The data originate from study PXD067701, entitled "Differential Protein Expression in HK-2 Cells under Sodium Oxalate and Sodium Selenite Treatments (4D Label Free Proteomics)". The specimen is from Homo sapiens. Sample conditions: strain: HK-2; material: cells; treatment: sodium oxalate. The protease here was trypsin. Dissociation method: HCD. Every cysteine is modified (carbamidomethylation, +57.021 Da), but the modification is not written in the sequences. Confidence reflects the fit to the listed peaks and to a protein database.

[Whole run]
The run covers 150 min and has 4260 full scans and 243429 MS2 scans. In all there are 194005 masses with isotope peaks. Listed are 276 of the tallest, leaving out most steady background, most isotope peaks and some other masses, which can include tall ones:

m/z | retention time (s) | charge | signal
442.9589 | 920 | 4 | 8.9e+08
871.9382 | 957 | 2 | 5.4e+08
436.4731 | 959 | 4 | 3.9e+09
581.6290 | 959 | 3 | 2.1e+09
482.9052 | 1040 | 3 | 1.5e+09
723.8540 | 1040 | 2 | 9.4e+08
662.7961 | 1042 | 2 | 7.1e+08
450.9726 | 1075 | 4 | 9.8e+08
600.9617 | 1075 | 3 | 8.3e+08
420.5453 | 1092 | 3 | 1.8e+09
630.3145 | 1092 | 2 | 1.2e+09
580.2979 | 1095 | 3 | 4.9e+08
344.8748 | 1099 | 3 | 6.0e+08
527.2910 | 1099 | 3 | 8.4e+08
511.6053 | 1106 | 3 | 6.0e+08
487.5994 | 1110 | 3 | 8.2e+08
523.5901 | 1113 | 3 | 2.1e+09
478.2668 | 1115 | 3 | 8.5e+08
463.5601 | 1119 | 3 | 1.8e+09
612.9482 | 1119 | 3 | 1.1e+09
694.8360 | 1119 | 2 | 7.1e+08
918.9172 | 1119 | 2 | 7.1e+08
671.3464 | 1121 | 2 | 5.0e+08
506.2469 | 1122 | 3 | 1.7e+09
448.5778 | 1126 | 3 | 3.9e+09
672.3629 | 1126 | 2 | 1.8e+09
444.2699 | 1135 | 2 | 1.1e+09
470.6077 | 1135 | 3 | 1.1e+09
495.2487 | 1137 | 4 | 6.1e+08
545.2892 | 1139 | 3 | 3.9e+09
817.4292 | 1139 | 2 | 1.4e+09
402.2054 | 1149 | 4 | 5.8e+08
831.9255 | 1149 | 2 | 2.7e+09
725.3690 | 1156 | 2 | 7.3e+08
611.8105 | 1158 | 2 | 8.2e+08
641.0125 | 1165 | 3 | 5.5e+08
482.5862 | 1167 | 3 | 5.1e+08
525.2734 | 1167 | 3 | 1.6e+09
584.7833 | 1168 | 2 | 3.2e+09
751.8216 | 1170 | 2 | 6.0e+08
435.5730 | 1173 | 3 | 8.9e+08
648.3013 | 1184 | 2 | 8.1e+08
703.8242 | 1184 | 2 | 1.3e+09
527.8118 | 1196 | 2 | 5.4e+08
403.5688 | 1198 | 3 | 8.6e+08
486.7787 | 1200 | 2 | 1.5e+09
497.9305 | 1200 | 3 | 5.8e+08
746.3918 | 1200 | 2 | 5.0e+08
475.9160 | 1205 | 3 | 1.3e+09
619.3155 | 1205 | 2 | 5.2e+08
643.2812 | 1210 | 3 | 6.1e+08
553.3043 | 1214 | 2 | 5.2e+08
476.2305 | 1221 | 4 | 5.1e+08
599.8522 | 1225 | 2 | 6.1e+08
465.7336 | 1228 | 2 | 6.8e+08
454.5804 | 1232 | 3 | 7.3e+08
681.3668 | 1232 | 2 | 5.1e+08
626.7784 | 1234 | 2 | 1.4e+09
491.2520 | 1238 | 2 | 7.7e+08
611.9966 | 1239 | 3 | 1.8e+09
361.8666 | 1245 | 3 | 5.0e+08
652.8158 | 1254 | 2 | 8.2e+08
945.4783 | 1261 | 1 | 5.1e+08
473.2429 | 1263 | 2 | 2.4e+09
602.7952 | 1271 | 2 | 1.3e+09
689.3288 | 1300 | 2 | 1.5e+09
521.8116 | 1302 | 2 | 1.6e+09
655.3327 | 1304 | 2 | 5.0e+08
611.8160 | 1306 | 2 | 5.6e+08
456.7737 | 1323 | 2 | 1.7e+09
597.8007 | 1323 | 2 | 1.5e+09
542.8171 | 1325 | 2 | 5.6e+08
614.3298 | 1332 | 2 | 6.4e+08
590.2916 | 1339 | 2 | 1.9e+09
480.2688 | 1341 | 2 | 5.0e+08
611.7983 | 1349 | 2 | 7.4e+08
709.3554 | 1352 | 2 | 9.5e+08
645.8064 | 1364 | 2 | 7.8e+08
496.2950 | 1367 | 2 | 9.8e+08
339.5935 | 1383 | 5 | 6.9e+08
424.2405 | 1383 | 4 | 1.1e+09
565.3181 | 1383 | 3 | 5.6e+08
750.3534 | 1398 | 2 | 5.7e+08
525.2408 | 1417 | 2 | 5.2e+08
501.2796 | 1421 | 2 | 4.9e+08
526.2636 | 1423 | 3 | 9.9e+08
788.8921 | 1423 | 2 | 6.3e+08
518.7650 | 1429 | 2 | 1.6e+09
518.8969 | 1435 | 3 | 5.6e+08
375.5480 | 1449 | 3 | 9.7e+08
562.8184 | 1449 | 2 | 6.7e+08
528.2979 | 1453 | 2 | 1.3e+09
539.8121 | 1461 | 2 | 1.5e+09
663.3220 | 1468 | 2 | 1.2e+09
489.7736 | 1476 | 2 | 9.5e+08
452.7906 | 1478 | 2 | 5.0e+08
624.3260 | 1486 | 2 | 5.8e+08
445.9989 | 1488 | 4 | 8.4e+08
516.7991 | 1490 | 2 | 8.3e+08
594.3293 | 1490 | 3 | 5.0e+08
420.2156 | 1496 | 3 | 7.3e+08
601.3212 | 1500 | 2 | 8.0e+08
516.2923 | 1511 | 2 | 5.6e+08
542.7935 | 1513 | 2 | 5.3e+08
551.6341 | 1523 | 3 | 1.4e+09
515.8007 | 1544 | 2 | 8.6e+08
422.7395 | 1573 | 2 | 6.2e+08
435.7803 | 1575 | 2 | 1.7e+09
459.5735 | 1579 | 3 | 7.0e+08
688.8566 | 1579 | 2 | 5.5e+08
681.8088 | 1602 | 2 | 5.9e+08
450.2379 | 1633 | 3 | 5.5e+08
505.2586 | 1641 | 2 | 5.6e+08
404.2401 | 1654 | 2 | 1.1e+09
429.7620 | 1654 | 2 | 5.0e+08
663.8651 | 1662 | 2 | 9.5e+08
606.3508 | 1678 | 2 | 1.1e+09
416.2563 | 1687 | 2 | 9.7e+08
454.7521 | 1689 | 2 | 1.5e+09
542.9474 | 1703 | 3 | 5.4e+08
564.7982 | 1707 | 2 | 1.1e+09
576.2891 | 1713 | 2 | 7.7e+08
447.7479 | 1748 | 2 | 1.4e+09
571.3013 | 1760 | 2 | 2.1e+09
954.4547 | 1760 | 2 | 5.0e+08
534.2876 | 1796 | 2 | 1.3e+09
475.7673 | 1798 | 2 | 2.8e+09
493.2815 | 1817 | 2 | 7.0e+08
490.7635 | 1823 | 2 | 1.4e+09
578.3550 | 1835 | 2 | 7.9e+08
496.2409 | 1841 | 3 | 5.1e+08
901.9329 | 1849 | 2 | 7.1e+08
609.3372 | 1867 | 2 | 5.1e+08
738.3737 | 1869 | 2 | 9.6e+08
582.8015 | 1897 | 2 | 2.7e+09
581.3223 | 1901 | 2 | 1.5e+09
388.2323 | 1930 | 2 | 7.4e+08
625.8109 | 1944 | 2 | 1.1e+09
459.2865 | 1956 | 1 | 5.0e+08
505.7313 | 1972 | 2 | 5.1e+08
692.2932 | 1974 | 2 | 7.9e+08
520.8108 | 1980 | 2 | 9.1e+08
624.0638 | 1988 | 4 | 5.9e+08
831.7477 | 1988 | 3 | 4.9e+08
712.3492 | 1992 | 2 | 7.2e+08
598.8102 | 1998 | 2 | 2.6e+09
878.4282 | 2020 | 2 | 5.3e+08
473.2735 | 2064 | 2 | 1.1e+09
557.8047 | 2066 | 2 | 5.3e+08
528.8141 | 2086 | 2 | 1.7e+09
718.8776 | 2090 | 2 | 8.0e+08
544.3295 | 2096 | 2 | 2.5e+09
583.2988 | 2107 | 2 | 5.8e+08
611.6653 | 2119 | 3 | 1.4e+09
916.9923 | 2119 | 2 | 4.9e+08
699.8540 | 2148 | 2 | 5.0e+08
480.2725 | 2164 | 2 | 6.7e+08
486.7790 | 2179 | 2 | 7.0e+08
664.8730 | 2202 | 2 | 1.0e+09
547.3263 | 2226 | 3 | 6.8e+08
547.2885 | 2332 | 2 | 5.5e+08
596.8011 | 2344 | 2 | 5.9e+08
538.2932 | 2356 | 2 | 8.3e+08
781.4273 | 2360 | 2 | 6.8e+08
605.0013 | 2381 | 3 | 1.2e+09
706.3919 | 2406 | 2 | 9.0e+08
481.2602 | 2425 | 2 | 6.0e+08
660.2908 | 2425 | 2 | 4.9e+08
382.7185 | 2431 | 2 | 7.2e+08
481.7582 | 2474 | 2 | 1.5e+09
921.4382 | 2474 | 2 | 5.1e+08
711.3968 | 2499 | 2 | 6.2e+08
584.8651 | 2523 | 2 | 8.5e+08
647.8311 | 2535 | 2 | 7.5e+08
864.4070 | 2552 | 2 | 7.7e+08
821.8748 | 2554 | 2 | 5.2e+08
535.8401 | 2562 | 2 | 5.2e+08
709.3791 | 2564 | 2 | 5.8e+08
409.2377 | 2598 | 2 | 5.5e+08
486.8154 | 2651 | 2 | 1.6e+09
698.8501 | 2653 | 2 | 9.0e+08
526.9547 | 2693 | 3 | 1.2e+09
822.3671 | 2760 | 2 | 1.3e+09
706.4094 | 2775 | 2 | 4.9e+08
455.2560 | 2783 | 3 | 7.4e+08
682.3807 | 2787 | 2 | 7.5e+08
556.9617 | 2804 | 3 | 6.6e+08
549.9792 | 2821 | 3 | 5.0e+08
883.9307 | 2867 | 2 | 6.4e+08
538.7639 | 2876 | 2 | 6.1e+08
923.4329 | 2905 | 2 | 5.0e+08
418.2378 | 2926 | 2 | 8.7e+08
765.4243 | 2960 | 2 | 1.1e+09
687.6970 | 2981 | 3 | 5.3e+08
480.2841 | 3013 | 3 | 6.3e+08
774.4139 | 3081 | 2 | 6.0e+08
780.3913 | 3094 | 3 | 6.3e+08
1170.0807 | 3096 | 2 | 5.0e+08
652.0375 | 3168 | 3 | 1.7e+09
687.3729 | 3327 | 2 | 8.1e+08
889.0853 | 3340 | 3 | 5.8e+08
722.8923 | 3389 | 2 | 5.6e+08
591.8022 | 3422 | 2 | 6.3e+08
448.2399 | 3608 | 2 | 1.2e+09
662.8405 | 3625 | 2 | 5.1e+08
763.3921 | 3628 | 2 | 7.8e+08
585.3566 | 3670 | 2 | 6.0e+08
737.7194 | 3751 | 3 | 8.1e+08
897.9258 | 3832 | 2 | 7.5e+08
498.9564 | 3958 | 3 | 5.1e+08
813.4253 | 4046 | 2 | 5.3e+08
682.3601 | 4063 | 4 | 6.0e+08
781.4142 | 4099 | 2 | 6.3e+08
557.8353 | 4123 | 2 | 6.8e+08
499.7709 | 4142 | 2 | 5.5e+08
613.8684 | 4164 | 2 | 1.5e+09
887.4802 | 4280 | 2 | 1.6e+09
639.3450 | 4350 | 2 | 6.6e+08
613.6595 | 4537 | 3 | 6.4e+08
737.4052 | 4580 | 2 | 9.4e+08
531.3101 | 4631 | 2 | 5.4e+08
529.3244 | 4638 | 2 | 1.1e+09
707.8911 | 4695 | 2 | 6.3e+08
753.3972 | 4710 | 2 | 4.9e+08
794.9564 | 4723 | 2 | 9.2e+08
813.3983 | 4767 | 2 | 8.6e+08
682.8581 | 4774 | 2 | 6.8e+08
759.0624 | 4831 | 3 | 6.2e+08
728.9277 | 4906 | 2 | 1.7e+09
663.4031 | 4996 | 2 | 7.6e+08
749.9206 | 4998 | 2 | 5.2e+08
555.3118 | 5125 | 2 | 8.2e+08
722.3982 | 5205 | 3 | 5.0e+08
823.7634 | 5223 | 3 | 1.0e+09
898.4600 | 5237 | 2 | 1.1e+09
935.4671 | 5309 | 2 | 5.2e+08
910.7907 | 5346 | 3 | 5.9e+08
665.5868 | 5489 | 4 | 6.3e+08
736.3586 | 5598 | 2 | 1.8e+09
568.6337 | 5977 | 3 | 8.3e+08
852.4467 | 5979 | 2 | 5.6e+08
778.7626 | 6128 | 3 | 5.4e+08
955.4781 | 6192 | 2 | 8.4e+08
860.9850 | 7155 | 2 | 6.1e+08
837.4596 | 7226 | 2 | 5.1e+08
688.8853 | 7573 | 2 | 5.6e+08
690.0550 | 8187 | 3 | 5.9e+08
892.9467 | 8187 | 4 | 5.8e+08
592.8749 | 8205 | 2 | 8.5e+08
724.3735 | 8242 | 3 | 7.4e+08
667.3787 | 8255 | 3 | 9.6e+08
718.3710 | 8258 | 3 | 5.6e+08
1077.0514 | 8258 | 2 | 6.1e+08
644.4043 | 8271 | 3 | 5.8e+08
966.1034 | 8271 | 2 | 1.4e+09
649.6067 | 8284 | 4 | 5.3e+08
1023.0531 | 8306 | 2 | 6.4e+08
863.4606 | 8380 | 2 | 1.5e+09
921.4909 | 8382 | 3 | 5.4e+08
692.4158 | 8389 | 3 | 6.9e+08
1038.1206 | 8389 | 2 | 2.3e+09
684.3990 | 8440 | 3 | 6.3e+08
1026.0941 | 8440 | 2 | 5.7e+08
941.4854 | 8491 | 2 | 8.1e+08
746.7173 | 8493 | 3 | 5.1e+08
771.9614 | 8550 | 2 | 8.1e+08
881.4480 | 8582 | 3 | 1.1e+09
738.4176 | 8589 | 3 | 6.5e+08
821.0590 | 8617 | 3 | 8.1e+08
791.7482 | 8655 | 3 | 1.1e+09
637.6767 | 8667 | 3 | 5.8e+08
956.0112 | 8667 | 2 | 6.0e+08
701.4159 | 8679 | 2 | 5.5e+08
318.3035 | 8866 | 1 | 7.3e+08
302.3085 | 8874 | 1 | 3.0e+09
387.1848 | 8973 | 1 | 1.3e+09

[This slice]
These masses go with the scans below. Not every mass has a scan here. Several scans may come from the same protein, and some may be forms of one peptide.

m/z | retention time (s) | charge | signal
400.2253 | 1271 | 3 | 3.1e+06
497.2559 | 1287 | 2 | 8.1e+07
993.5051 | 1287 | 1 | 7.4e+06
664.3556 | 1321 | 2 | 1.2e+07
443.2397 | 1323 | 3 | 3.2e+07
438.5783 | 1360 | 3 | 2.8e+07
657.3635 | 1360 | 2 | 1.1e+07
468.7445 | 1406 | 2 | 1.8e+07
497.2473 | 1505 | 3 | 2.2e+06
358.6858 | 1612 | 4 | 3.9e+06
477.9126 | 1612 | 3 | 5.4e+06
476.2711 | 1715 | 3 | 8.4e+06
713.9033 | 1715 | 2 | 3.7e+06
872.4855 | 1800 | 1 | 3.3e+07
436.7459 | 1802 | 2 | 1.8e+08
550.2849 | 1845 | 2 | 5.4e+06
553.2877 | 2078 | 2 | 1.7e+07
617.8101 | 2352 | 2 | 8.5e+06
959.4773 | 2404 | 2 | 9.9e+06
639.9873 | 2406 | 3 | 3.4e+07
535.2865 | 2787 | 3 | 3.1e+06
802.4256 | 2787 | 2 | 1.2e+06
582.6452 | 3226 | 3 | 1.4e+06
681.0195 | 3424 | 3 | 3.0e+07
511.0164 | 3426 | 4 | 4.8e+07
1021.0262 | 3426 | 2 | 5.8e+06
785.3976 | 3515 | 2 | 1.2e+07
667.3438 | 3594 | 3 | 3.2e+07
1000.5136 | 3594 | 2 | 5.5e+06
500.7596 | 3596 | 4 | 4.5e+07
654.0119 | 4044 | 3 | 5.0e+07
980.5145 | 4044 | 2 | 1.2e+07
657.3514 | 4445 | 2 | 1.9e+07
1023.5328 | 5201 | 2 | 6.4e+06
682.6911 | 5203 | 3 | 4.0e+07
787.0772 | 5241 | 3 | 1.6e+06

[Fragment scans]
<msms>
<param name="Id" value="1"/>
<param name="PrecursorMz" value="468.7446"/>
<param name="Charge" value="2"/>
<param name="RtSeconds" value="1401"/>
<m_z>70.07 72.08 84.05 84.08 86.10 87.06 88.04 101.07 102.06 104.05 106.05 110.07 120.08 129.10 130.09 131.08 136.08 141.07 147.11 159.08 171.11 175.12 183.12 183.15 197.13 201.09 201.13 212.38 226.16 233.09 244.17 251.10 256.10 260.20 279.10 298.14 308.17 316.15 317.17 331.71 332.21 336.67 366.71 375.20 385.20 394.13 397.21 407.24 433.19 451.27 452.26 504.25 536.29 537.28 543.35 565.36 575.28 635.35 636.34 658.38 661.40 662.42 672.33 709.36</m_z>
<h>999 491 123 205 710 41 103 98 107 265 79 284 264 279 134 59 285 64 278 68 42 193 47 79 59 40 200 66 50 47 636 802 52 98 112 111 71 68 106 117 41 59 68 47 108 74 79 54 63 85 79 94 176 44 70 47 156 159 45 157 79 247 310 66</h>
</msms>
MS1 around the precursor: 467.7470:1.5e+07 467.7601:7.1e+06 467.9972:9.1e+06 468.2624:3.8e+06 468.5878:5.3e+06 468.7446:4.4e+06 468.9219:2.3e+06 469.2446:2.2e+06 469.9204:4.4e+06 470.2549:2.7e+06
Peptide matches: {"DYDVTVPK": 0.90}
Fragment matches: immonium P = 70.07, immonium V = 72.08, immonium K-NH3 = 84.08, a1 = 88.04, y1-H2O = 129.10, y1-NH3 = 130.09, immonium Y = 136.08, y1 = 147.11, int. VT-H2O = 183.12, int. VP = 197.13, int. VT = 201.13, y2-H2O = 226.16, y2 = 244.17, a2 = 251.10, b2 = 279.10, int. DVT = 316.15, b3 = 394.13, y5 = 543.35, y6 = 658.38

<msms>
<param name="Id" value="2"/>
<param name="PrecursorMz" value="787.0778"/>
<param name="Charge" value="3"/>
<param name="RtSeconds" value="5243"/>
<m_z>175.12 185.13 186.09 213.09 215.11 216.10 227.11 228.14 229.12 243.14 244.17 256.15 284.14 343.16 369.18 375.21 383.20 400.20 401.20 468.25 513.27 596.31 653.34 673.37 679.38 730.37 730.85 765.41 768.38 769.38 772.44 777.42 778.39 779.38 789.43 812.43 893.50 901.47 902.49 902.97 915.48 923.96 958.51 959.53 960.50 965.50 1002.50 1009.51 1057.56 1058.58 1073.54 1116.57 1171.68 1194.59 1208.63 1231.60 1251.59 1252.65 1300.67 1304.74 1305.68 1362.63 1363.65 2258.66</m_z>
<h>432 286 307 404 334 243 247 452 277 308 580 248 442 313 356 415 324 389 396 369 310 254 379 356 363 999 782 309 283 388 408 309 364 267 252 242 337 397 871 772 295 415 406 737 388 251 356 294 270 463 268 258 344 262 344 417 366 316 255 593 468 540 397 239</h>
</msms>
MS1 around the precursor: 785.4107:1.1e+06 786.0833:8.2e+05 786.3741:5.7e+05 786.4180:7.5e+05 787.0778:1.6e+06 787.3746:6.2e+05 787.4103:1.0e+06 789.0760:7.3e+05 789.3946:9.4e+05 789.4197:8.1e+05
Peptide matches: {"VDINAPDVGVQGPDWHLK(carb)MPK": 0.40}
Fragment matches: b2 = 215.11, y2 = 244.17, y3 = 375.21, b5 = 513.27, y13^2+ = 768.38, y16^2+ = 923.96, y7-NH3 = 965.50, y9 = 1194.59

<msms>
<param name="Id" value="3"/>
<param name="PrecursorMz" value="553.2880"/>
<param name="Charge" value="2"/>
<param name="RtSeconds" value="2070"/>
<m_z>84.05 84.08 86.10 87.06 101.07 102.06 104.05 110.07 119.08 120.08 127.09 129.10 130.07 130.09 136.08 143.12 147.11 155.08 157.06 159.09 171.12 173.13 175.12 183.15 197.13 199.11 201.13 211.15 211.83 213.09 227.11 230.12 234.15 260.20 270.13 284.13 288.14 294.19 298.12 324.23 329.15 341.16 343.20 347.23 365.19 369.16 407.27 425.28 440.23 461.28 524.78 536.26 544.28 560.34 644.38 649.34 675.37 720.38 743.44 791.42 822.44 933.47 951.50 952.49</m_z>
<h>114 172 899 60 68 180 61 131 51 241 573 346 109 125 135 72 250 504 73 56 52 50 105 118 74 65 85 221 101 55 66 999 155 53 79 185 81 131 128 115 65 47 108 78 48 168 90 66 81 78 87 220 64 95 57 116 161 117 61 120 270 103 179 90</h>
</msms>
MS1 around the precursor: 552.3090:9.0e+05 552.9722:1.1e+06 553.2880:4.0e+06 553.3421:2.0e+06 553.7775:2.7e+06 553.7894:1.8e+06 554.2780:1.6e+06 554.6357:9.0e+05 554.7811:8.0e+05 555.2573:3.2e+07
Peptide matches: {"GPEFDVNLSK": 0.99}
Fragment matches: immonium E-H2O = 84.05, immonium K-NH3 = 84.08, immonium L/I = 86.10, immonium N = 87.06, immonium E = 102.06, immonium F = 120.08, a2 = 127.09, y1-H2O = 129.10, y1-NH3 = 130.09, y1 = 147.11, b2 = 155.08, y2 = 234.15, b3 = 284.13, int. DVN = 329.15, y3 = 347.23, y4 = 461.28, y9^2+ = 524.78, precursor-H2O^2+ = 544.28, y5 = 560.34, y6 = 675.37, y7 = 822.44, y8-H2O = 933.47, y8 = 951.50

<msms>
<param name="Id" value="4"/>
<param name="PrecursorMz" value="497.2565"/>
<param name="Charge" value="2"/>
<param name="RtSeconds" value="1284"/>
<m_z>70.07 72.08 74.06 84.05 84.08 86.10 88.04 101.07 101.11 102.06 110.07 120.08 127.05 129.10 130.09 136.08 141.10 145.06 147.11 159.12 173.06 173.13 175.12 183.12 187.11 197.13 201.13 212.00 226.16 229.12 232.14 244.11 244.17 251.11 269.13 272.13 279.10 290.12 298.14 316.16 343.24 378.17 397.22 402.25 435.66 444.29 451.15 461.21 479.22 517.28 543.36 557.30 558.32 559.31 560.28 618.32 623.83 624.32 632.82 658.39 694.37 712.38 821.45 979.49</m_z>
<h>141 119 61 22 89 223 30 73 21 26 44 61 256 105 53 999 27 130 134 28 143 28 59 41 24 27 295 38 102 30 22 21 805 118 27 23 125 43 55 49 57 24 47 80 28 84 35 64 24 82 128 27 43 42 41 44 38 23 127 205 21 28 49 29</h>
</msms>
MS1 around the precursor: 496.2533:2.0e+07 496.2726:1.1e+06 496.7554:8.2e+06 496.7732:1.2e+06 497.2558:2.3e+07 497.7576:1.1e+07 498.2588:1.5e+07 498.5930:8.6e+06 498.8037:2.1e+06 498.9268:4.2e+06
Relative to scan 1, this peptide measures about 57.02 Da heavier. The peaks in common include scan 1's y1, y2, y5 and y6. Shifted by that mass: that scan's b3 to 451.15 (b4 here).
Peptide matches: {"GDYDVTVPK": 0.99}
Fragment matches: immonium P = 70.07, immonium V = 72.08, immonium T = 74.06, immonium K-NH3 = 84.08, immonium D = 88.04, immonium K = 101.11, y1-H2O = 129.10, y1-NH3 = 130.09, immonium Y = 136.08, a2 = 145.06, y1 = 147.11, b2 = 173.06, int. VT-CO = 173.13, int. VT-H2O = 183.12, int. VP = 197.13, int. VT = 201.13, y2-H2O = 226.16, y2 = 244.17, int. DY-CO = 251.11, int. DY = 279.10, int. DVT-H2O = 298.14, int. DVT = 316.16, y3 = 343.24, int. YDV = 378.17, y4 = 444.29, b4 = 451.15, int. YDVT = 479.22, y5 = 543.36, y6 = 658.39, y7 = 821.45

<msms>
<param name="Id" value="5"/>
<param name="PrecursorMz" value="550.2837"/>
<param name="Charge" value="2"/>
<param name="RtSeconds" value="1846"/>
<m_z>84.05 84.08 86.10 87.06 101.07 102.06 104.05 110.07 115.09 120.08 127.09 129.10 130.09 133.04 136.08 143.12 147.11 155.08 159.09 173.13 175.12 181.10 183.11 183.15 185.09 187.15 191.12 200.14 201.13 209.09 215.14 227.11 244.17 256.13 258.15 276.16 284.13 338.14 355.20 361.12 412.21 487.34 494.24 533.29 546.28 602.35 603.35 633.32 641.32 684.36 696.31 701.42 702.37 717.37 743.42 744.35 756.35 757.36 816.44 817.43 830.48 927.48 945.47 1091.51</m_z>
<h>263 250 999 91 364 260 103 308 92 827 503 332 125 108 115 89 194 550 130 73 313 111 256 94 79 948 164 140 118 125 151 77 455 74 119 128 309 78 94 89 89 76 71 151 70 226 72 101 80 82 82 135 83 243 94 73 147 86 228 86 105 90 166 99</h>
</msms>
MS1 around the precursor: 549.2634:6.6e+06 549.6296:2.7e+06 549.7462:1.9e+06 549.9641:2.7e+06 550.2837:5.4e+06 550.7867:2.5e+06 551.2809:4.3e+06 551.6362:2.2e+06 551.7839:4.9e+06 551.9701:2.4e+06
Peptide matches: {"GPEVDMNLPK": 0.99}
Fragment matches: immonium E-H2O = 84.05, immonium K-NH3 = 84.08, immonium L/I = 86.10, immonium N = 87.06, immonium E = 102.06, immonium M = 104.05, a2 = 127.09, y1-H2O = 129.10, y1-NH3 = 130.09, y1 = 147.11, b2 = 155.08, y2 = 244.17, a3 = 256.13, b3 = 284.13, int. DMN = 361.12, y6 = 717.37, y7 = 816.44, y8-H2O = 927.48, y8 = 945.47

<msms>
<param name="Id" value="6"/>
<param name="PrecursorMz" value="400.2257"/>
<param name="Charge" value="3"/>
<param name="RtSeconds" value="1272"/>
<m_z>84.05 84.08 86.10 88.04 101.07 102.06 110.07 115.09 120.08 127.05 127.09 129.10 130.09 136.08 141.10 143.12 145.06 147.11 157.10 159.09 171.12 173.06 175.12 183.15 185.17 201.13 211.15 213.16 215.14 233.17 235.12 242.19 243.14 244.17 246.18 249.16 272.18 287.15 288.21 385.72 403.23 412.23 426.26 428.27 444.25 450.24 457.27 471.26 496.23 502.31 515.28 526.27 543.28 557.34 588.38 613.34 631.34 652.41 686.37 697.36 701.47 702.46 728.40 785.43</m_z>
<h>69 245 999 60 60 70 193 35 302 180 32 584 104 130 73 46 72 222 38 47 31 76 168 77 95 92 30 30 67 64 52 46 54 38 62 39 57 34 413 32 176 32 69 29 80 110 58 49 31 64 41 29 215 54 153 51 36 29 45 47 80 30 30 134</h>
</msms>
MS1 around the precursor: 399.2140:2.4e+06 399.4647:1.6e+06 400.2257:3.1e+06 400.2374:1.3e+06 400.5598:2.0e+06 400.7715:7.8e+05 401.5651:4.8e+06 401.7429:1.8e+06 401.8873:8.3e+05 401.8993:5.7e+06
Peptide matches: {"GDLKGPEVDIR": 0.99}
Fragment matches: immonium E-H2O = 84.05, immonium K-NH3 = 84.08, immonium L/I = 86.10, immonium D = 88.04, immonium E = 102.06, a2 = 145.06, b2 = 173.06, y1 = 175.12, y4-NH3^2+ = 243.14, y2 = 288.21, y3 = 403.23, int. KGPE = 412.23, y8^2+ = 457.27, b5 = 471.26, y4 = 502.31, y5-H2O = 613.34, y5 = 631.34, b7 = 697.36, y6 = 728.40, y7 = 785.43

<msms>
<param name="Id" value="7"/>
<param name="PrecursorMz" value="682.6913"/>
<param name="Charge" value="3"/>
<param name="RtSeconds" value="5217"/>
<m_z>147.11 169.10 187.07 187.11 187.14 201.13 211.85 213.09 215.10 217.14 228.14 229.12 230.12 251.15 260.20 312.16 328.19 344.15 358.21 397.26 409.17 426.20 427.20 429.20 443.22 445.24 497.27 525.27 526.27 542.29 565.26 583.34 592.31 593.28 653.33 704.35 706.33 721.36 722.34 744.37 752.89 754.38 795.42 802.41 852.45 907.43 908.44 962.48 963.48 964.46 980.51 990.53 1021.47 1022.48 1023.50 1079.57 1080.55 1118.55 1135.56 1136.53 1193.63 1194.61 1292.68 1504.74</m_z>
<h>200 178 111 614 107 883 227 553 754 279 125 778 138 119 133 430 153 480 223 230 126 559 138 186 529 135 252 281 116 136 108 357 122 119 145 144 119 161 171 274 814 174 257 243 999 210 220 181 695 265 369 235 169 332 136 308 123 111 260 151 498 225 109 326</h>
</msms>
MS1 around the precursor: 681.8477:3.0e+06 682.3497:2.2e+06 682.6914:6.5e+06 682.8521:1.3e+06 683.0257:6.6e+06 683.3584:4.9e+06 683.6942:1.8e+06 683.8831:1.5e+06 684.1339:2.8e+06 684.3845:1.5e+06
Peptide matches: {"VDIDVPDVNVQGPDWHLK": 0.99}
Fragment matches: y1 = 147.11, a2 = 187.11, int. DI-CO = 201.13, int. PD = 213.09, b2 = 215.10, int. VQ = 228.14, int. DI = 229.12, int. HL = 251.15, y2 = 260.20, int. DVP = 312.16, b3 = 328.19, int. DID = 344.15, y3 = 397.26, int. PDVN = 426.20, b4 = 443.22, int. PDVNV = 525.27, b5 = 542.29, y4 = 583.34, int. PDVNVQ = 653.33, y12^2+ = 704.35, y13-NH3^2+ = 744.37, y13^2+ = 752.89, b7 = 754.38, y6 = 795.42, y14^2+ = 802.41, y7 = 852.45, y8-H2O = 962.48, y8-NH3 = 963.48, y8 = 980.51, y9 = 1079.57, y10 = 1193.63, b11 = 1194.61, y11 = 1292.68, y13 = 1504.74

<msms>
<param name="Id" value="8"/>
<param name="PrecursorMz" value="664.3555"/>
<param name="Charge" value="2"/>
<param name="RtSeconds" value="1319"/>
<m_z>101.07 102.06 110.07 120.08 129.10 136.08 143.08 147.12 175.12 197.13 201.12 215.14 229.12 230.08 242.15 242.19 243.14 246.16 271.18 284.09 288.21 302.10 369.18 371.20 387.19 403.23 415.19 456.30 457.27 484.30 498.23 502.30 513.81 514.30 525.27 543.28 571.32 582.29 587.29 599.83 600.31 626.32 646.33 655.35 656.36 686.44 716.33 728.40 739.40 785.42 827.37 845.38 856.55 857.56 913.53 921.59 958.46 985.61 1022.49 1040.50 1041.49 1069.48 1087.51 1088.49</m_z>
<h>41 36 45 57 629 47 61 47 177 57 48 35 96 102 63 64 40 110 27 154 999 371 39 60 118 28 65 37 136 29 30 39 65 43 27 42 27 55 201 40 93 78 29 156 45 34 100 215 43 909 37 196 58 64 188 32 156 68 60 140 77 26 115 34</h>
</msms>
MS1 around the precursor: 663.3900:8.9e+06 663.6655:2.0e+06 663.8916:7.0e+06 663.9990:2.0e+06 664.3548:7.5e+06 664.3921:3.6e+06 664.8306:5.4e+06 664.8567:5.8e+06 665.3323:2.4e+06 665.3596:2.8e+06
Against scan 6, this peptide measures about 129.04 Da heavier. Shared peaks include that scan's y1, y2, y3, y4, y6, y7 and y8^2+. Shifted by that mass: that scan's b2 to 302.10 (b3 here), b5 to 600.31 (b6 here).
Peptide matches: {"EGDLKGPEVDIR": 0.99}
Fragment matches: a1 = 102.06, y1 = 175.12, int. DL-CO = 201.12, int. DL = 229.12, y2-NH3 = 271.18, b3-H2O = 284.09, y2 = 288.21, b3 = 302.10, a4 = 387.19, y3 = 403.23, b4 = 415.19, y8^2+ = 457.27, y4-H2O = 484.30, y4 = 502.30, y9^2+ = 513.81, b5-H2O = 525.27, b5 = 543.28, y10^2+ = 571.32, b6-H2O = 582.29, y11^2+ = 599.83, b6 = 600.31, precursor-H2O^2+ = 655.35, y6 = 728.40, y7 = 785.42, y8 = 913.53, b10-H2O = 1022.49, b10 = 1040.50

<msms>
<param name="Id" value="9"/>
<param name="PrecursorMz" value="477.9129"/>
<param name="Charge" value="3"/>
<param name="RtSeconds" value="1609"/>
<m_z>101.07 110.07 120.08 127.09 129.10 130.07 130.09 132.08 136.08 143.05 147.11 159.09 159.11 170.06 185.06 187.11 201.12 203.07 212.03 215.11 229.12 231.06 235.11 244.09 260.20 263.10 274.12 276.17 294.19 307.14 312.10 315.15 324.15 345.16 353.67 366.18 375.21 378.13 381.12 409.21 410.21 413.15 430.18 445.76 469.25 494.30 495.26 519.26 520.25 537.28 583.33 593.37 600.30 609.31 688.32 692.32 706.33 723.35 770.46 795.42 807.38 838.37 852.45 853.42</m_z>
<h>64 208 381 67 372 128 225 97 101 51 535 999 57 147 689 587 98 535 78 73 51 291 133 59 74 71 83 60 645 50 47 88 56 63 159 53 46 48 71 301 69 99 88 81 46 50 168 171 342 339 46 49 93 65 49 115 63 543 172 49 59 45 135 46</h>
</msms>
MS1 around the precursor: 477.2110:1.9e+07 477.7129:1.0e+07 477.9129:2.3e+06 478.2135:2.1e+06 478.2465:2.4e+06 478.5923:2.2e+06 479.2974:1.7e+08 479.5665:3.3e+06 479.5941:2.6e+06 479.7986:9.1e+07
Peptide matches: {"DVEVHGPDWHLK": 0.99}
Fragment matches: immonium H = 110.07, y1-H2O = 129.10, y1-NH3 = 130.09, y1 = 147.11, immonium W = 159.09, a2 = 187.11, b2 = 215.11, y2 = 260.20, int. EVH = 366.18, y8^2+ = 495.26, y4 = 583.33, y10-H2O^2+ = 600.30, y10^2+ = 609.31, y6 = 795.42, y7 = 852.45

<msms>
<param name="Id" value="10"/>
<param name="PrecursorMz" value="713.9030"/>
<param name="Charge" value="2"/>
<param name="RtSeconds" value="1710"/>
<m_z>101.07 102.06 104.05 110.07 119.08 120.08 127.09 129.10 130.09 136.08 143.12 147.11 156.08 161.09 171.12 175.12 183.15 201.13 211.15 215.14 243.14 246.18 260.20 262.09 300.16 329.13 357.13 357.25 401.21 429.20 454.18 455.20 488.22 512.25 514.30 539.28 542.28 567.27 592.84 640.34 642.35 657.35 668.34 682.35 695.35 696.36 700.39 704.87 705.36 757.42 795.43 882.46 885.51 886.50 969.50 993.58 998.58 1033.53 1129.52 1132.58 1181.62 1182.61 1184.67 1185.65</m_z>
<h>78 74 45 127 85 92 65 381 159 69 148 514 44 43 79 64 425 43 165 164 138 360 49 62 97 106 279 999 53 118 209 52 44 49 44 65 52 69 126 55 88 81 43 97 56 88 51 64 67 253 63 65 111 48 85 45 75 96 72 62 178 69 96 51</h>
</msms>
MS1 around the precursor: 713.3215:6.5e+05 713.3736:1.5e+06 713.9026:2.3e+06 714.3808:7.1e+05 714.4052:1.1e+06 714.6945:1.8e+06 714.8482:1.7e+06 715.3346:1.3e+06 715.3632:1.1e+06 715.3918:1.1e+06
Peptide matches: {"LEGELKGPELDVK": 0.99}
Fragment matches: immonium E = 102.06, y1-H2O = 129.10, y1-NH3 = 130.09, y1 = 147.11, a2 = 215.14, b2 = 243.14, y2 = 246.18, b3 = 300.16, a4 = 401.21, b4 = 429.20, b5 = 542.28, y11^2+ = 592.84, y12^2+ = 657.35, y6 = 700.39, y7 = 757.42, y8 = 885.51, y9 = 998.58, b11 = 1181.62, y11 = 1184.67

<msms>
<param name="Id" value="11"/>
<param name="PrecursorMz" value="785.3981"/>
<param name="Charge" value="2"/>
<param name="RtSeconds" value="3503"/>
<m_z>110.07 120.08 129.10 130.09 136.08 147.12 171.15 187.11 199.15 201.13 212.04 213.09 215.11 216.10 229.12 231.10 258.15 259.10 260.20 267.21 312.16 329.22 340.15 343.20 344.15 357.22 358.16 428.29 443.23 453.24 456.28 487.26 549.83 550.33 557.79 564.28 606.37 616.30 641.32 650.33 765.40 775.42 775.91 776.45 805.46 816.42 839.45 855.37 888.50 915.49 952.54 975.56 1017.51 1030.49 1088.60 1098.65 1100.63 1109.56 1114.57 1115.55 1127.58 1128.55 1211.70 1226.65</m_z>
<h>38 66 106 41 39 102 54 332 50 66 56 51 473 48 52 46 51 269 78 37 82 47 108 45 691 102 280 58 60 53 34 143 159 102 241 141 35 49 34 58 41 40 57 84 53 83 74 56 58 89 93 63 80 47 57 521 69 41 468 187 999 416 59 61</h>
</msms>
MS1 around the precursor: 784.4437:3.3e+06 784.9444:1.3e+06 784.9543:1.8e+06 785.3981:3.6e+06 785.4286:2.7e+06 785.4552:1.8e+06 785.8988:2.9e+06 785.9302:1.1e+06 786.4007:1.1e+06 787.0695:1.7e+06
Peptide matches: {"DVEVPDVSLEGPEGK": 0.99}
Fragment matches: y1-H2O = 129.10, y1-NH3 = 130.09, y1 = 147.12, a2 = 187.11, b2 = 215.11, int. VPD = 312.16, b3 = 344.15, y5 = 487.26, y11^2+ = 564.28, y6 = 616.30, int. PDVSLE = 641.32, y8 = 816.42, y9 = 915.49, y11-H2O = 1109.56, y11 = 1127.58, y12 = 1226.65

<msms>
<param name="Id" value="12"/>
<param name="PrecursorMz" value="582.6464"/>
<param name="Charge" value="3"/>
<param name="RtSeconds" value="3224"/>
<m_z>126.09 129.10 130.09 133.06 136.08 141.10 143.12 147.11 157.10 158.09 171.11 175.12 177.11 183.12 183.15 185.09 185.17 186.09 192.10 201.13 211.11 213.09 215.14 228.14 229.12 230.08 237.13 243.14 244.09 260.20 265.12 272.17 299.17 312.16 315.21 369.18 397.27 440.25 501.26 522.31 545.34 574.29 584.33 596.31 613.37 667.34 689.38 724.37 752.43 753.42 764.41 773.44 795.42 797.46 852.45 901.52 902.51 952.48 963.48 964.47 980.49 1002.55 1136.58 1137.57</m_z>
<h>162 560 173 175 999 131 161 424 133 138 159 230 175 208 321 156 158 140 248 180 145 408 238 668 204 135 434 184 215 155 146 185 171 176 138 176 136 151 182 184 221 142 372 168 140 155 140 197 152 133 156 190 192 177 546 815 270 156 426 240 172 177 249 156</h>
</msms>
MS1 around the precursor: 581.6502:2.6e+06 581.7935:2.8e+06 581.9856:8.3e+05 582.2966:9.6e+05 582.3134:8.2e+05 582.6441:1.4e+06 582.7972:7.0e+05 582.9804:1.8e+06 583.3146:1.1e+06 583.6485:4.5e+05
Peptide matches: {"INAPDVGVQGPDWHLK": 0.99}
Fragment matches: y1-H2O = 129.10, y1-NH3 = 130.09, y1 = 147.11, b2-NH3 = 211.11, b2 = 228.14, y2 = 260.20, b3 = 299.17, int. PDVG = 369.18, int. PDVGVQ = 596.31, b7 = 667.34, y13^2+ = 724.37, y6 = 795.42, y7 = 852.45, y8-NH3 = 963.48, y8 = 980.49, y10 = 1136.58

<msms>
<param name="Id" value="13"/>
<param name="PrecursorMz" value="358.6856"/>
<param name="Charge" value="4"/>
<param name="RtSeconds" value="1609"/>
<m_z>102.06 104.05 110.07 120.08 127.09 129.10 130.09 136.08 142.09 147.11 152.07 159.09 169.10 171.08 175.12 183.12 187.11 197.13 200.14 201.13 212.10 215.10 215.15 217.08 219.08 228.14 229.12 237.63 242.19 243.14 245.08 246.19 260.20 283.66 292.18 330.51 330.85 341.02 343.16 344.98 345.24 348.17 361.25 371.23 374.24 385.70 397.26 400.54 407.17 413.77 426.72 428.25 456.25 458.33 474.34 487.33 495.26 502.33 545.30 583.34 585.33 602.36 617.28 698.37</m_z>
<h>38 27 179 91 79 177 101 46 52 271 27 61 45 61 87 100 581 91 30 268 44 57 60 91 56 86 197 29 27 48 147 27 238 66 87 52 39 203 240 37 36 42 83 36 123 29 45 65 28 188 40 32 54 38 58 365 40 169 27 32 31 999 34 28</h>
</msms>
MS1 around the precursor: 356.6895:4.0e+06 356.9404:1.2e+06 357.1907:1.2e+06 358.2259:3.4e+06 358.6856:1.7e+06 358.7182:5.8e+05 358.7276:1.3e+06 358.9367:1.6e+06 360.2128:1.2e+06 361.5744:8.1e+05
The same neutral mass as scan 9, in a different charge state and at about the same time. Recurring here: that scan's b2, y1, y2, y4 and y8^2+.
Peptide matches: {"DVEVHGPDWHLK": 0.99}
Fragment matches: immonium E = 102.06, immonium H = 110.07, y1-H2O = 129.10, y1-NH3 = 130.09, y1 = 147.11, immonium W = 159.09, a2 = 187.11, b2 = 215.10, y2-H2O = 242.19, y2 = 260.20, y4-NH3^2+ = 283.66, y4^2+ = 292.18, y8^3+ = 330.51, y3 = 397.26, int. HGPD = 407.17, y7^2+ = 426.72, y8^2+ = 495.26, y4 = 583.34, y5 = 698.37

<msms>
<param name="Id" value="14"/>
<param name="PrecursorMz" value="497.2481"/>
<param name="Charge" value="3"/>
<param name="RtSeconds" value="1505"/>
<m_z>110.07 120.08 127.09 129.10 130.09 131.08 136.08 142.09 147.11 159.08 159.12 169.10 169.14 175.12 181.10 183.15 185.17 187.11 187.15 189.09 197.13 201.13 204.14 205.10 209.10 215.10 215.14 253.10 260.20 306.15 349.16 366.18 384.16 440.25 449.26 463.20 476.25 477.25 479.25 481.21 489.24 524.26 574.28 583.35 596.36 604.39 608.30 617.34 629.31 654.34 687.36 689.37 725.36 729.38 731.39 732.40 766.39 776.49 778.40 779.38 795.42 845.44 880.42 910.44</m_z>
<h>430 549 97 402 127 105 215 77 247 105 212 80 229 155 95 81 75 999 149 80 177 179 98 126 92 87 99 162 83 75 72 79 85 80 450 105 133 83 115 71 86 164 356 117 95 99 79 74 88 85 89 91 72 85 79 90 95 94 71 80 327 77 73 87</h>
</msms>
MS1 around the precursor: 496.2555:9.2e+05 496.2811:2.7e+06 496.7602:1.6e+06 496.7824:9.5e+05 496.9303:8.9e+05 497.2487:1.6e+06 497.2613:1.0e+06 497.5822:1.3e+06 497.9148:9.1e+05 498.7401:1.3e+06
Peptide matches: {"DVEVHDPDWHLK": 0.99}
Fragment matches: immonium H = 110.07, y1-H2O = 129.10, y1-NH3 = 130.09, y1 = 147.11, a2 = 187.11, b2 = 215.10, y2 = 260.20, int. EVH = 366.18, y8^2+ = 524.26, y4 = 583.35, y10-H2O^2+ = 629.31, y6-NH3 = 778.40, y6 = 795.42, y7 = 910.44

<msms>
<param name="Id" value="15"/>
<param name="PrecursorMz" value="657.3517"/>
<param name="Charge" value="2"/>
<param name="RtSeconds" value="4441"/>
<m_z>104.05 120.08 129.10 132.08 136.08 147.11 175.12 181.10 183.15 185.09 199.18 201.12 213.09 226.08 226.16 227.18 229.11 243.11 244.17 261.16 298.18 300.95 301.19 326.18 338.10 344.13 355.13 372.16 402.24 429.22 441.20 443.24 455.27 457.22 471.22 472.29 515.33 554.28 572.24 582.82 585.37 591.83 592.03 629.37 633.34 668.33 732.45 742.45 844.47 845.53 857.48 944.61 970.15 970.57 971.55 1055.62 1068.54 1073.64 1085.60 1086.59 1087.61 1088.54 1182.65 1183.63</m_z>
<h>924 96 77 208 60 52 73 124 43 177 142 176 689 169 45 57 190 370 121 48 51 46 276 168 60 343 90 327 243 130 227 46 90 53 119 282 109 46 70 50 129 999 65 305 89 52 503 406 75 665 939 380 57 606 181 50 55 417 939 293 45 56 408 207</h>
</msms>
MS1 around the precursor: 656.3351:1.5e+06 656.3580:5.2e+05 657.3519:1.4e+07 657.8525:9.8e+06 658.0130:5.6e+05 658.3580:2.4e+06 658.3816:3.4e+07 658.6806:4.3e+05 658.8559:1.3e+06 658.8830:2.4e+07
Peptide matches: {"MPDIDLNLTGPK": 0.99}
Fragment matches: immonium M = 104.05, y1-H2O = 129.10, y1 = 147.11, int. PD-CO = 185.09, int. PD = 213.09, y2-H2O = 226.16, b2 = 229.11, y2 = 244.17, y3 = 301.19, int. PDI = 326.18, b3 = 344.13, y4 = 402.24, a4 = 429.22, b4 = 457.22, y5 = 515.33, b5 = 572.24, y11-H2O^2+ = 582.82, y11^2+ = 591.83, y6 = 629.37, y7 = 742.45, y8 = 857.48, y9 = 970.57, y10 = 1085.60, y11 = 1182.65

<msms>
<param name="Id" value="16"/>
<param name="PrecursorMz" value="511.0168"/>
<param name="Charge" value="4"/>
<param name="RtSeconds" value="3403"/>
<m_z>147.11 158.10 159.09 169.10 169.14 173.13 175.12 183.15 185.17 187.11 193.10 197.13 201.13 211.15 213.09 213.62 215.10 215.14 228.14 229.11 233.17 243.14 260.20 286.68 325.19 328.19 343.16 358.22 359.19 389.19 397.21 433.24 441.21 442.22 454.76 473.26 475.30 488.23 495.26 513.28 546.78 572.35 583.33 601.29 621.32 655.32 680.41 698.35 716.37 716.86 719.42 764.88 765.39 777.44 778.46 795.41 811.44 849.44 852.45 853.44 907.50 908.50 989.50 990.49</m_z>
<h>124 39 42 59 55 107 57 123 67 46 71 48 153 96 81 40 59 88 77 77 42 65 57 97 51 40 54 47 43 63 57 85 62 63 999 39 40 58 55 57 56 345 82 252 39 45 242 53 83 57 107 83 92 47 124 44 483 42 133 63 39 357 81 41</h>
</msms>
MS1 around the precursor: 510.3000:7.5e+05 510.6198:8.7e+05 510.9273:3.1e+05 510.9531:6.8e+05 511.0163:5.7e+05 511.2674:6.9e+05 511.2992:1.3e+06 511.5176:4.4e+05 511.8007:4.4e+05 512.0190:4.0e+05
Relative to scan 9, this peptide measures about 609.32 Da heavier. The peaks in common include scan 9's y1, y2, y4, y6, y7 and y8^2+.
Peptide matches: {"VDINAPDVEVHGPDWHLK": 0.99}
Fragment matches: y1 = 147.11, immonium W = 159.09, a2 = 187.11, b2 = 215.10, y2 = 260.20, b3 = 328.19, b4 = 442.22, y8^2+ = 495.26, b5 = 513.28, y4 = 583.33, y12^2+ = 716.37, y13^2+ = 764.88, y13^2+ isotope = 765.39, y6 = 795.41, y7 = 852.45, y8 = 989.50

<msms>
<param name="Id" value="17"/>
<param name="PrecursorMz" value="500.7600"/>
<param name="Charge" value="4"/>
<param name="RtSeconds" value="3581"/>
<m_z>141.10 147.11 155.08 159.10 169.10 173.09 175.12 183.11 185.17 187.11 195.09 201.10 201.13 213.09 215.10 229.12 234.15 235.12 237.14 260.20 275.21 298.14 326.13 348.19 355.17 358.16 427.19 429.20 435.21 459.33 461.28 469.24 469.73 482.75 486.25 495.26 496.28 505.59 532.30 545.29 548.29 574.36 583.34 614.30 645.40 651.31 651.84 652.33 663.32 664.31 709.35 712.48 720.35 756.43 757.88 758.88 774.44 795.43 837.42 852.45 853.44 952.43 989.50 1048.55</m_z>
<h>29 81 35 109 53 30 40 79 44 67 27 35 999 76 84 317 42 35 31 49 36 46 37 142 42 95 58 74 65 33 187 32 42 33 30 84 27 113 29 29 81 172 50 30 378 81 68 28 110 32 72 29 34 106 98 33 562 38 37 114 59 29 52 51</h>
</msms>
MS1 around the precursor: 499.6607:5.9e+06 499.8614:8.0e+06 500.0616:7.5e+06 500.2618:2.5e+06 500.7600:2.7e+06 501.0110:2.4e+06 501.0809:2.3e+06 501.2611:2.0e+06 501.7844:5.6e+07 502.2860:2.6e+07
Peptide matches: {"VDISAPDVDVHGPDWHLK": 0.99}
Fragment matches: y1 = 147.11, immonium W = 159.10, a2 = 187.11, b2 = 215.10, y2 = 260.20, y8-H2O^2+ = 486.25, y8^2+ = 495.26, y13^3+ = 505.59, y4 = 583.34, y11^2+ = 651.84, y12^2+ = 709.35, y13^2+ = 757.88, y6 = 795.43, y7 = 852.45, y8 = 989.50

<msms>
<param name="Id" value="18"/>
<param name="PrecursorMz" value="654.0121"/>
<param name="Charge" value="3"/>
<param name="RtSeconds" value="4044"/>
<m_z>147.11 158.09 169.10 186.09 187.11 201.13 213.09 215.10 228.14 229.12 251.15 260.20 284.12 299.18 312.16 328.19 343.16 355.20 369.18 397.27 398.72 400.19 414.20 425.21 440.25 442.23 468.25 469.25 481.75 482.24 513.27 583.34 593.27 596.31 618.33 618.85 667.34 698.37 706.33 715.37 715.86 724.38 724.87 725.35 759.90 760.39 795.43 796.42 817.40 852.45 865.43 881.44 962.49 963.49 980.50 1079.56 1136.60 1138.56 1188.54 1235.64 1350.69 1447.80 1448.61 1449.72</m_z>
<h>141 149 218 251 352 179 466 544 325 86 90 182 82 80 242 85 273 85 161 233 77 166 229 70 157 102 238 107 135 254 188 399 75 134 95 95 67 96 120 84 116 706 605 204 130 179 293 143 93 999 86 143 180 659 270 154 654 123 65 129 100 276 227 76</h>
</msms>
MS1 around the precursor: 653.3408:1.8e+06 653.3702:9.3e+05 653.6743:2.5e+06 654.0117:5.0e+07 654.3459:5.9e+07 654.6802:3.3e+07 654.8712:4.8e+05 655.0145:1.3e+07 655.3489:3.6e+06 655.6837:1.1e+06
Compared with scan 12, this peptide measures about 214.10 Da heavier. The peaks in common include scan 12's y1, y2, y6, y7, y10 and y13^2+. Shifted by that mass: that scan's b2 to 442.23 (b4 here), b3 to 513.27 (b5 here), b7 to 881.44 (b9 here).
Peptide matches: {"VDINAPDVGVQGPDWHLK": 0.99}
Fragment matches: y1 = 147.11, int. NA-CO = 158.09, int. AP = 169.10, int. NA = 186.09, a2 = 187.11, int. PD = 213.09, b2 = 215.10, int. IN = 228.14, int. HL = 251.15, y2 = 260.20, int. INA = 299.18, int. PDV = 312.16, b3 = 328.19, int. DIN = 343.16, int. PDVG = 369.18, int. DINA = 414.20, b4-NH3 = 425.21, b4 = 442.23, int. PDVGV = 468.25, y8-H2O^2+ = 481.75, y8-NH3^2+ = 482.24, b5 = 513.27, y4 = 583.34, int. PDVGVQ = 596.31, y11^2+ = 618.33, y12-NH3^2+ = 667.34, y5 = 698.37, y13-H2O^2+ = 715.37, y13-NH3^2+ = 715.86, y13^2+ = 724.38, b7 = 725.35, y14^2+ = 759.90, y6 = 795.43, y7 = 852.45, b9 = 881.44, b10-H2O = 962.49, b10-NH3 = 963.49, b10 = 980.50, y9 = 1079.56, y10 = 1136.60, y11 = 1235.64, y12 = 1350.69

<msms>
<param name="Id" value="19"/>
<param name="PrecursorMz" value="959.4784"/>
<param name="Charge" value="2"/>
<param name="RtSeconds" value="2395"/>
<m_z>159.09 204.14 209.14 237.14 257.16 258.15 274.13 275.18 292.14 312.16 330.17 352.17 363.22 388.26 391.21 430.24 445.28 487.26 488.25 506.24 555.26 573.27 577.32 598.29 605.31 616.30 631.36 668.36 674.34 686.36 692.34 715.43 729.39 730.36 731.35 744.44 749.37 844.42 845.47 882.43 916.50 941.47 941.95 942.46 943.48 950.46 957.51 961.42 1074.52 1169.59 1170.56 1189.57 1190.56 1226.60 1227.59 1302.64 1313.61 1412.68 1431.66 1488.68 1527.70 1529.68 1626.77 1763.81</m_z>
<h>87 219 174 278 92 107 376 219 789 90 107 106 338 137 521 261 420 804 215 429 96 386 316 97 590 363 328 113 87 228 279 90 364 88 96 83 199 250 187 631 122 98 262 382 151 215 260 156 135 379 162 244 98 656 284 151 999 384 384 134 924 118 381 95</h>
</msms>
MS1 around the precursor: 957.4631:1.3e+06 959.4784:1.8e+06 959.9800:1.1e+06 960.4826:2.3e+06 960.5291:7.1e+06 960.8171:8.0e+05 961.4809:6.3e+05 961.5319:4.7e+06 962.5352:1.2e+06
Peptide matches: {"GPHVDVSGPDIDIEGPEGK": 0.99}
Fragment matches: y2 = 204.14, int. HV-CO = 209.14, int. HV = 237.14, b3-H2O = 274.13, b3 = 292.14, int. HVD = 352.17, a4 = 363.22, b4 = 391.21, y4 = 430.24, y5 = 487.26, b5 = 506.24, a6 = 577.32, y6-H2O = 598.29, b6 = 605.31, y6 = 616.30, b7-H2O = 674.34, b7 = 692.34, y7 = 729.39, b8-H2O = 731.35, b8 = 749.37, y8 = 844.42, y17^2+ = 882.43, precursor-H2O^2+ = 950.46, y9 = 957.51, b11 = 1074.52, y11 = 1169.59, b12 = 1189.57, y12 = 1226.60, b13 = 1302.64, y13 = 1313.61, y14 = 1412.68, b14 = 1431.66, b15 = 1488.68, y15 = 1527.70, y16 = 1626.77

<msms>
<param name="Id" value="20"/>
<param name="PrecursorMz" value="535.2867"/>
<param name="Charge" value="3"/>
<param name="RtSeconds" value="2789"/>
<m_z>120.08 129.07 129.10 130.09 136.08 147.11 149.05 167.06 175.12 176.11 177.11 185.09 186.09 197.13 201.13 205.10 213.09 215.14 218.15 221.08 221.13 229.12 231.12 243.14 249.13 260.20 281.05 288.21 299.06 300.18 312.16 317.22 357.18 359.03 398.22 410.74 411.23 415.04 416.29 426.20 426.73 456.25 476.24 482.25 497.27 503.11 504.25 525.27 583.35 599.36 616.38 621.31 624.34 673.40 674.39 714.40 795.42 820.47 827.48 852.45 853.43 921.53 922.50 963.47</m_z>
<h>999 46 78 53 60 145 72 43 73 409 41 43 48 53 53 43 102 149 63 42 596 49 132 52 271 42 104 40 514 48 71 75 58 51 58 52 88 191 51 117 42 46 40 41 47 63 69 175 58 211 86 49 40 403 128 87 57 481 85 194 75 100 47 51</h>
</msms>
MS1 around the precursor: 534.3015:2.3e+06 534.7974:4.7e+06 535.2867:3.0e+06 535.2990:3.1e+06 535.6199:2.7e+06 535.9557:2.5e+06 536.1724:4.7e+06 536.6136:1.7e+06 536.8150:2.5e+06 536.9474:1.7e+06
Against scan 7, the neutral mass is about 442.21 Da lighter. Shared peaks include that scan's y1, y2, y4, y6 and y7. Moved by the same mass: that scan's b7 to 312.16 (b3 here).
Peptide matches: {"VPDVNVQGPDWHLK": 0.90}
Fragment matches: y1-H2O = 129.10, y1-NH3 = 130.09, y1 = 147.11, b2 = 197.13, y2 = 260.20, b3 = 312.16, y6^2+ = 398.22, b4 = 411.23, y7^2+ = 426.73, y8-NH3^2+ = 482.25, b5 = 525.27, y4 = 583.35, b6 = 624.34, y6 = 795.42, y7 = 852.45, y8-NH3 = 963.47

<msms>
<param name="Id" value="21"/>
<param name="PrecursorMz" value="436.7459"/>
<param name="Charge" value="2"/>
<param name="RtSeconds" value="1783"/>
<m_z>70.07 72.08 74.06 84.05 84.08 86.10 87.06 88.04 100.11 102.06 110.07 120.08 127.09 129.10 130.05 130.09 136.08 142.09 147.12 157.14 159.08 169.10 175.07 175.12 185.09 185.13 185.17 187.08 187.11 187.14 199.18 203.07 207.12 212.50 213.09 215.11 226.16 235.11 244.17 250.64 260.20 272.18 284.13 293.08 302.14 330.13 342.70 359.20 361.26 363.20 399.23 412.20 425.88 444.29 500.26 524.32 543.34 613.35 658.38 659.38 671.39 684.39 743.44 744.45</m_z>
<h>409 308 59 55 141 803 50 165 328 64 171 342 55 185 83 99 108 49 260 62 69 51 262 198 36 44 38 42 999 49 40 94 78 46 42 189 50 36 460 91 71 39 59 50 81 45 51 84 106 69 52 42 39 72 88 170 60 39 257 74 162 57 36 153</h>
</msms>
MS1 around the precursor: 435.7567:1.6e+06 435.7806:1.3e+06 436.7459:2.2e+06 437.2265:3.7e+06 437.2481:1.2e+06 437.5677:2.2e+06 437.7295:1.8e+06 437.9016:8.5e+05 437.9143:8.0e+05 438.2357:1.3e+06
Peptide matches: {"DVDVSLPK": 0.98}
Fragment matches: immonium P = 70.07, immonium V = 72.08, immonium K-NH3 = 84.08, immonium L/I = 86.10, a1 = 88.04, y1-H2O = 129.10, y1-NH3 = 130.09, y1 = 147.12, a2 = 187.11, b2 = 215.11, y2-H2O = 226.16, y2 = 244.17, y5^2+ = 272.18, a3 = 302.14, b3 = 330.13, y4 = 444.29, y6 = 658.38

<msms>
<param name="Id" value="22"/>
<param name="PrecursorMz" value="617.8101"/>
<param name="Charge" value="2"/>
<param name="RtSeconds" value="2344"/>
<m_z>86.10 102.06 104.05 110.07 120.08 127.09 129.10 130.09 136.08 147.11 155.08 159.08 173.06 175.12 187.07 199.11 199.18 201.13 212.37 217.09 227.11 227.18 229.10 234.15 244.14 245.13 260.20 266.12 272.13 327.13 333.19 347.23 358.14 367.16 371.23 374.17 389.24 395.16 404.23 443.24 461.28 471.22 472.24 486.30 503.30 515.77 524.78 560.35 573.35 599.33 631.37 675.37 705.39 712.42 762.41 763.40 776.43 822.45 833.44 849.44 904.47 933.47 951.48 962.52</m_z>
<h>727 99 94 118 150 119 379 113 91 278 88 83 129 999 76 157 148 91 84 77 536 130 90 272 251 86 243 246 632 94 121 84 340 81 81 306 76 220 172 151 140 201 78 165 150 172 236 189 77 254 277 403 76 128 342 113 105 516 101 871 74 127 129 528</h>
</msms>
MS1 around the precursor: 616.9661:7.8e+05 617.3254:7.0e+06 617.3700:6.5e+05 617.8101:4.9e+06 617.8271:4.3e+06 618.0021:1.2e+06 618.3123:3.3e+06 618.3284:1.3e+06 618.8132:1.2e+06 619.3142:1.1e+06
Against scan 3, the neutral mass is about 129.04 Da heavier. The peaks in common include scan 3's y1, y2, y3, y4, y5, y6, y7 and y9^2+.
Peptide matches: {"EGPEFDVNLSK": 0.99}
Fragment matches: immonium L/I = 86.10, a1 = 102.06, immonium F = 120.08, y1-H2O = 129.10, y1-NH3 = 130.09, y1 = 147.11, a2 = 159.08, b2 = 187.07, y2 = 234.15, b3-H2O = 266.12, y3 = 347.23, int. PEF = 374.17, b4-H2O = 395.16, y4 = 461.28, y9-H2O^2+ = 515.77, y9^2+ = 524.78, y5 = 560.35, y6 = 675.37, y7 = 822.45, y8 = 951.48

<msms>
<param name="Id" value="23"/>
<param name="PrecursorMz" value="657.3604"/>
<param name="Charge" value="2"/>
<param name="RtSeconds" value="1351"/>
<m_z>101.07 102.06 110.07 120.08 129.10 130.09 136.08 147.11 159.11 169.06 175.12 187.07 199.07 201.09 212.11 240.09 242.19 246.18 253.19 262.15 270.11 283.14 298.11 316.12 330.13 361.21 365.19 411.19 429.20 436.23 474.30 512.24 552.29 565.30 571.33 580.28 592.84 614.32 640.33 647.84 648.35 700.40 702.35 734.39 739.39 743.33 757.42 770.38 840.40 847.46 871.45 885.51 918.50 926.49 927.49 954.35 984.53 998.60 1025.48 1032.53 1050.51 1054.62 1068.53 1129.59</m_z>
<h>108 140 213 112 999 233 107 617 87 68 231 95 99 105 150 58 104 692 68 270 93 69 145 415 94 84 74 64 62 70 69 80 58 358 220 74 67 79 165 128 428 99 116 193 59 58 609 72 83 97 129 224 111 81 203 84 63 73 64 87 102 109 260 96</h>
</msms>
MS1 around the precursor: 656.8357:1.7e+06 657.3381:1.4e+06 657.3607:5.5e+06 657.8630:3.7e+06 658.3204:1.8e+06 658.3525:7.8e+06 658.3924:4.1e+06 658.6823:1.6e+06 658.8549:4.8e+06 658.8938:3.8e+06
Compared with scan 10, this peptide measures about 113.09 Da lighter. Recurring here: that scan's y1, y2, y6, y7, y8, y9 and y11^2+. Moved by the same mass: that scan's b3 to 187.07 (b2 here), b4 to 316.12 (b3 here), b5 to 429.20 (b4 here), b11 to 1068.53 (b10 here).
Peptide matches: {"EGELKGPELDVK": 0.99}
Fragment matches: a1 = 102.06, y1-H2O = 129.10, y1-NH3 = 130.09, y1 = 147.11, b2-H2O = 169.06, b2 = 187.07, y2 = 246.18, b3-H2O = 298.11, b3 = 316.12, y3 = 361.21, b4-H2O = 411.19, b4 = 429.20, y4 = 474.30, y11^2+ = 592.84, b6 = 614.32, precursor-H2O^2+ = 648.35, y6 = 700.40, y7 = 757.42, y8 = 885.51, y9 = 998.60, b10-H2O = 1050.51, b10 = 1068.53

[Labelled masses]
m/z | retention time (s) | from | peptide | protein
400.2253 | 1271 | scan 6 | GDLKGPEVDIR | AHNAK
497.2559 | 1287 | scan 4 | GDYDVTVPK | AHNAK
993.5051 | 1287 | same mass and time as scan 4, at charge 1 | GDYDVTVPK | AHNAK
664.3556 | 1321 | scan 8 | EGDLKGPEVDIR | AHNAK
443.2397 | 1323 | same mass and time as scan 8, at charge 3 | EGDLKGPEVDIR | AHNAK
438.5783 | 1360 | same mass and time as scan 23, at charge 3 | EGELKGPELDVK | AHNAK
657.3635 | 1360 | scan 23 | EGELKGPELDVK | AHNAK
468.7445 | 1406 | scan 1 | DYDVTVPK | AHNAK
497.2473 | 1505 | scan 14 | DVEVHDPDWHLK | AHNAK
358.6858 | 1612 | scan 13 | DVEVHGPDWHLK | AHNAK
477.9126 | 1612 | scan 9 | DVEVHGPDWHLK | AHNAK
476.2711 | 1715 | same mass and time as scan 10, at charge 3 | LEGELKGPELDVK | AHNAK
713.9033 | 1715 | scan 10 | LEGELKGPELDVK | AHNAK
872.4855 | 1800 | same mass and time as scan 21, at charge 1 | DVDVSLPK | AHNAK
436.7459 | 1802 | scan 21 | DVDVSLPK | AHNAK
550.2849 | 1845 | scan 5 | GPEVDMNLPK | AHNAK
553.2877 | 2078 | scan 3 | GPEFDVNLSK | AHNAK
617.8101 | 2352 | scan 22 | EGPEFDVNLSK | AHNAK
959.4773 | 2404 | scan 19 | GPHVDVSGPDIDIEGPEGK | AHNAK
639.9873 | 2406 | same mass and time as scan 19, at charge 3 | GPHVDVSGPDIDIEGPEGK | AHNAK
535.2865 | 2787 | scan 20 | VPDVNVQGPDWHLK | AHNAK
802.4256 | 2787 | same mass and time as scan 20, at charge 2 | VPDVNVQGPDWHLK | AHNAK
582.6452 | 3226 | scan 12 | INAPDVGVQGPDWHLK | AHNAK
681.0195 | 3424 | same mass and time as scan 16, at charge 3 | VDINAPDVEVHGPDWHLK | AHNAK
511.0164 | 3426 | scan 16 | VDINAPDVEVHGPDWHLK | AHNAK
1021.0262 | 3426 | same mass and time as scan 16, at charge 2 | VDINAPDVEVHGPDWHLK | AHNAK
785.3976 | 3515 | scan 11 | DVEVPDVSLEGPEGK | AHNAK
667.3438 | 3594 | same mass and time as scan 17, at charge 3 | VDISAPDVDVHGPDWHLK | AHNAK
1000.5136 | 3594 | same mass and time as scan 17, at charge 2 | VDISAPDVDVHGPDWHLK | AHNAK
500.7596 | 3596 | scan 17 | VDISAPDVDVHGPDWHLK | AHNAK
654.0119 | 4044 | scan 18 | VDINAPDVGVQGPDWHLK | AHNAK
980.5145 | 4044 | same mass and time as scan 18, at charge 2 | VDINAPDVGVQGPDWHLK | AHNAK
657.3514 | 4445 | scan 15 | MPDIDLNLTGPK | AHNAK
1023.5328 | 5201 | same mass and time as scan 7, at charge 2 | VDIDVPDVNVQGPDWHLK | AHNAK
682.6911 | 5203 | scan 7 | VDIDVPDVNVQGPDWHLK | AHNAK
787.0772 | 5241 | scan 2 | VDINAPDVGVQGPDWHLK(carb)MPK (only a guess) | AHNAK, if the peptide is right

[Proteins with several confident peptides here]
- Scans 1, 3, 4, 5, 6, 7, 8, 9, 10, 11, 12, 13, 14, 15, 16, 17, 18, 19, 20, 21, 22 and 23: 21 peptides of Neuroblast differentiation-associated protein AHNAK (AHNAK, Q09666). These scans cover residues 1014-1024, 1291-1305, 1364-1381, 1467-1475, 1492-1509, 1527-1536, 1596-1603, 1700-1711, 2337-2349, 2417-2435, 2620-2637, 2837-2848, 2876-2893 and 2989-3000 of its 5890 residues. Scan 2 may belong here too.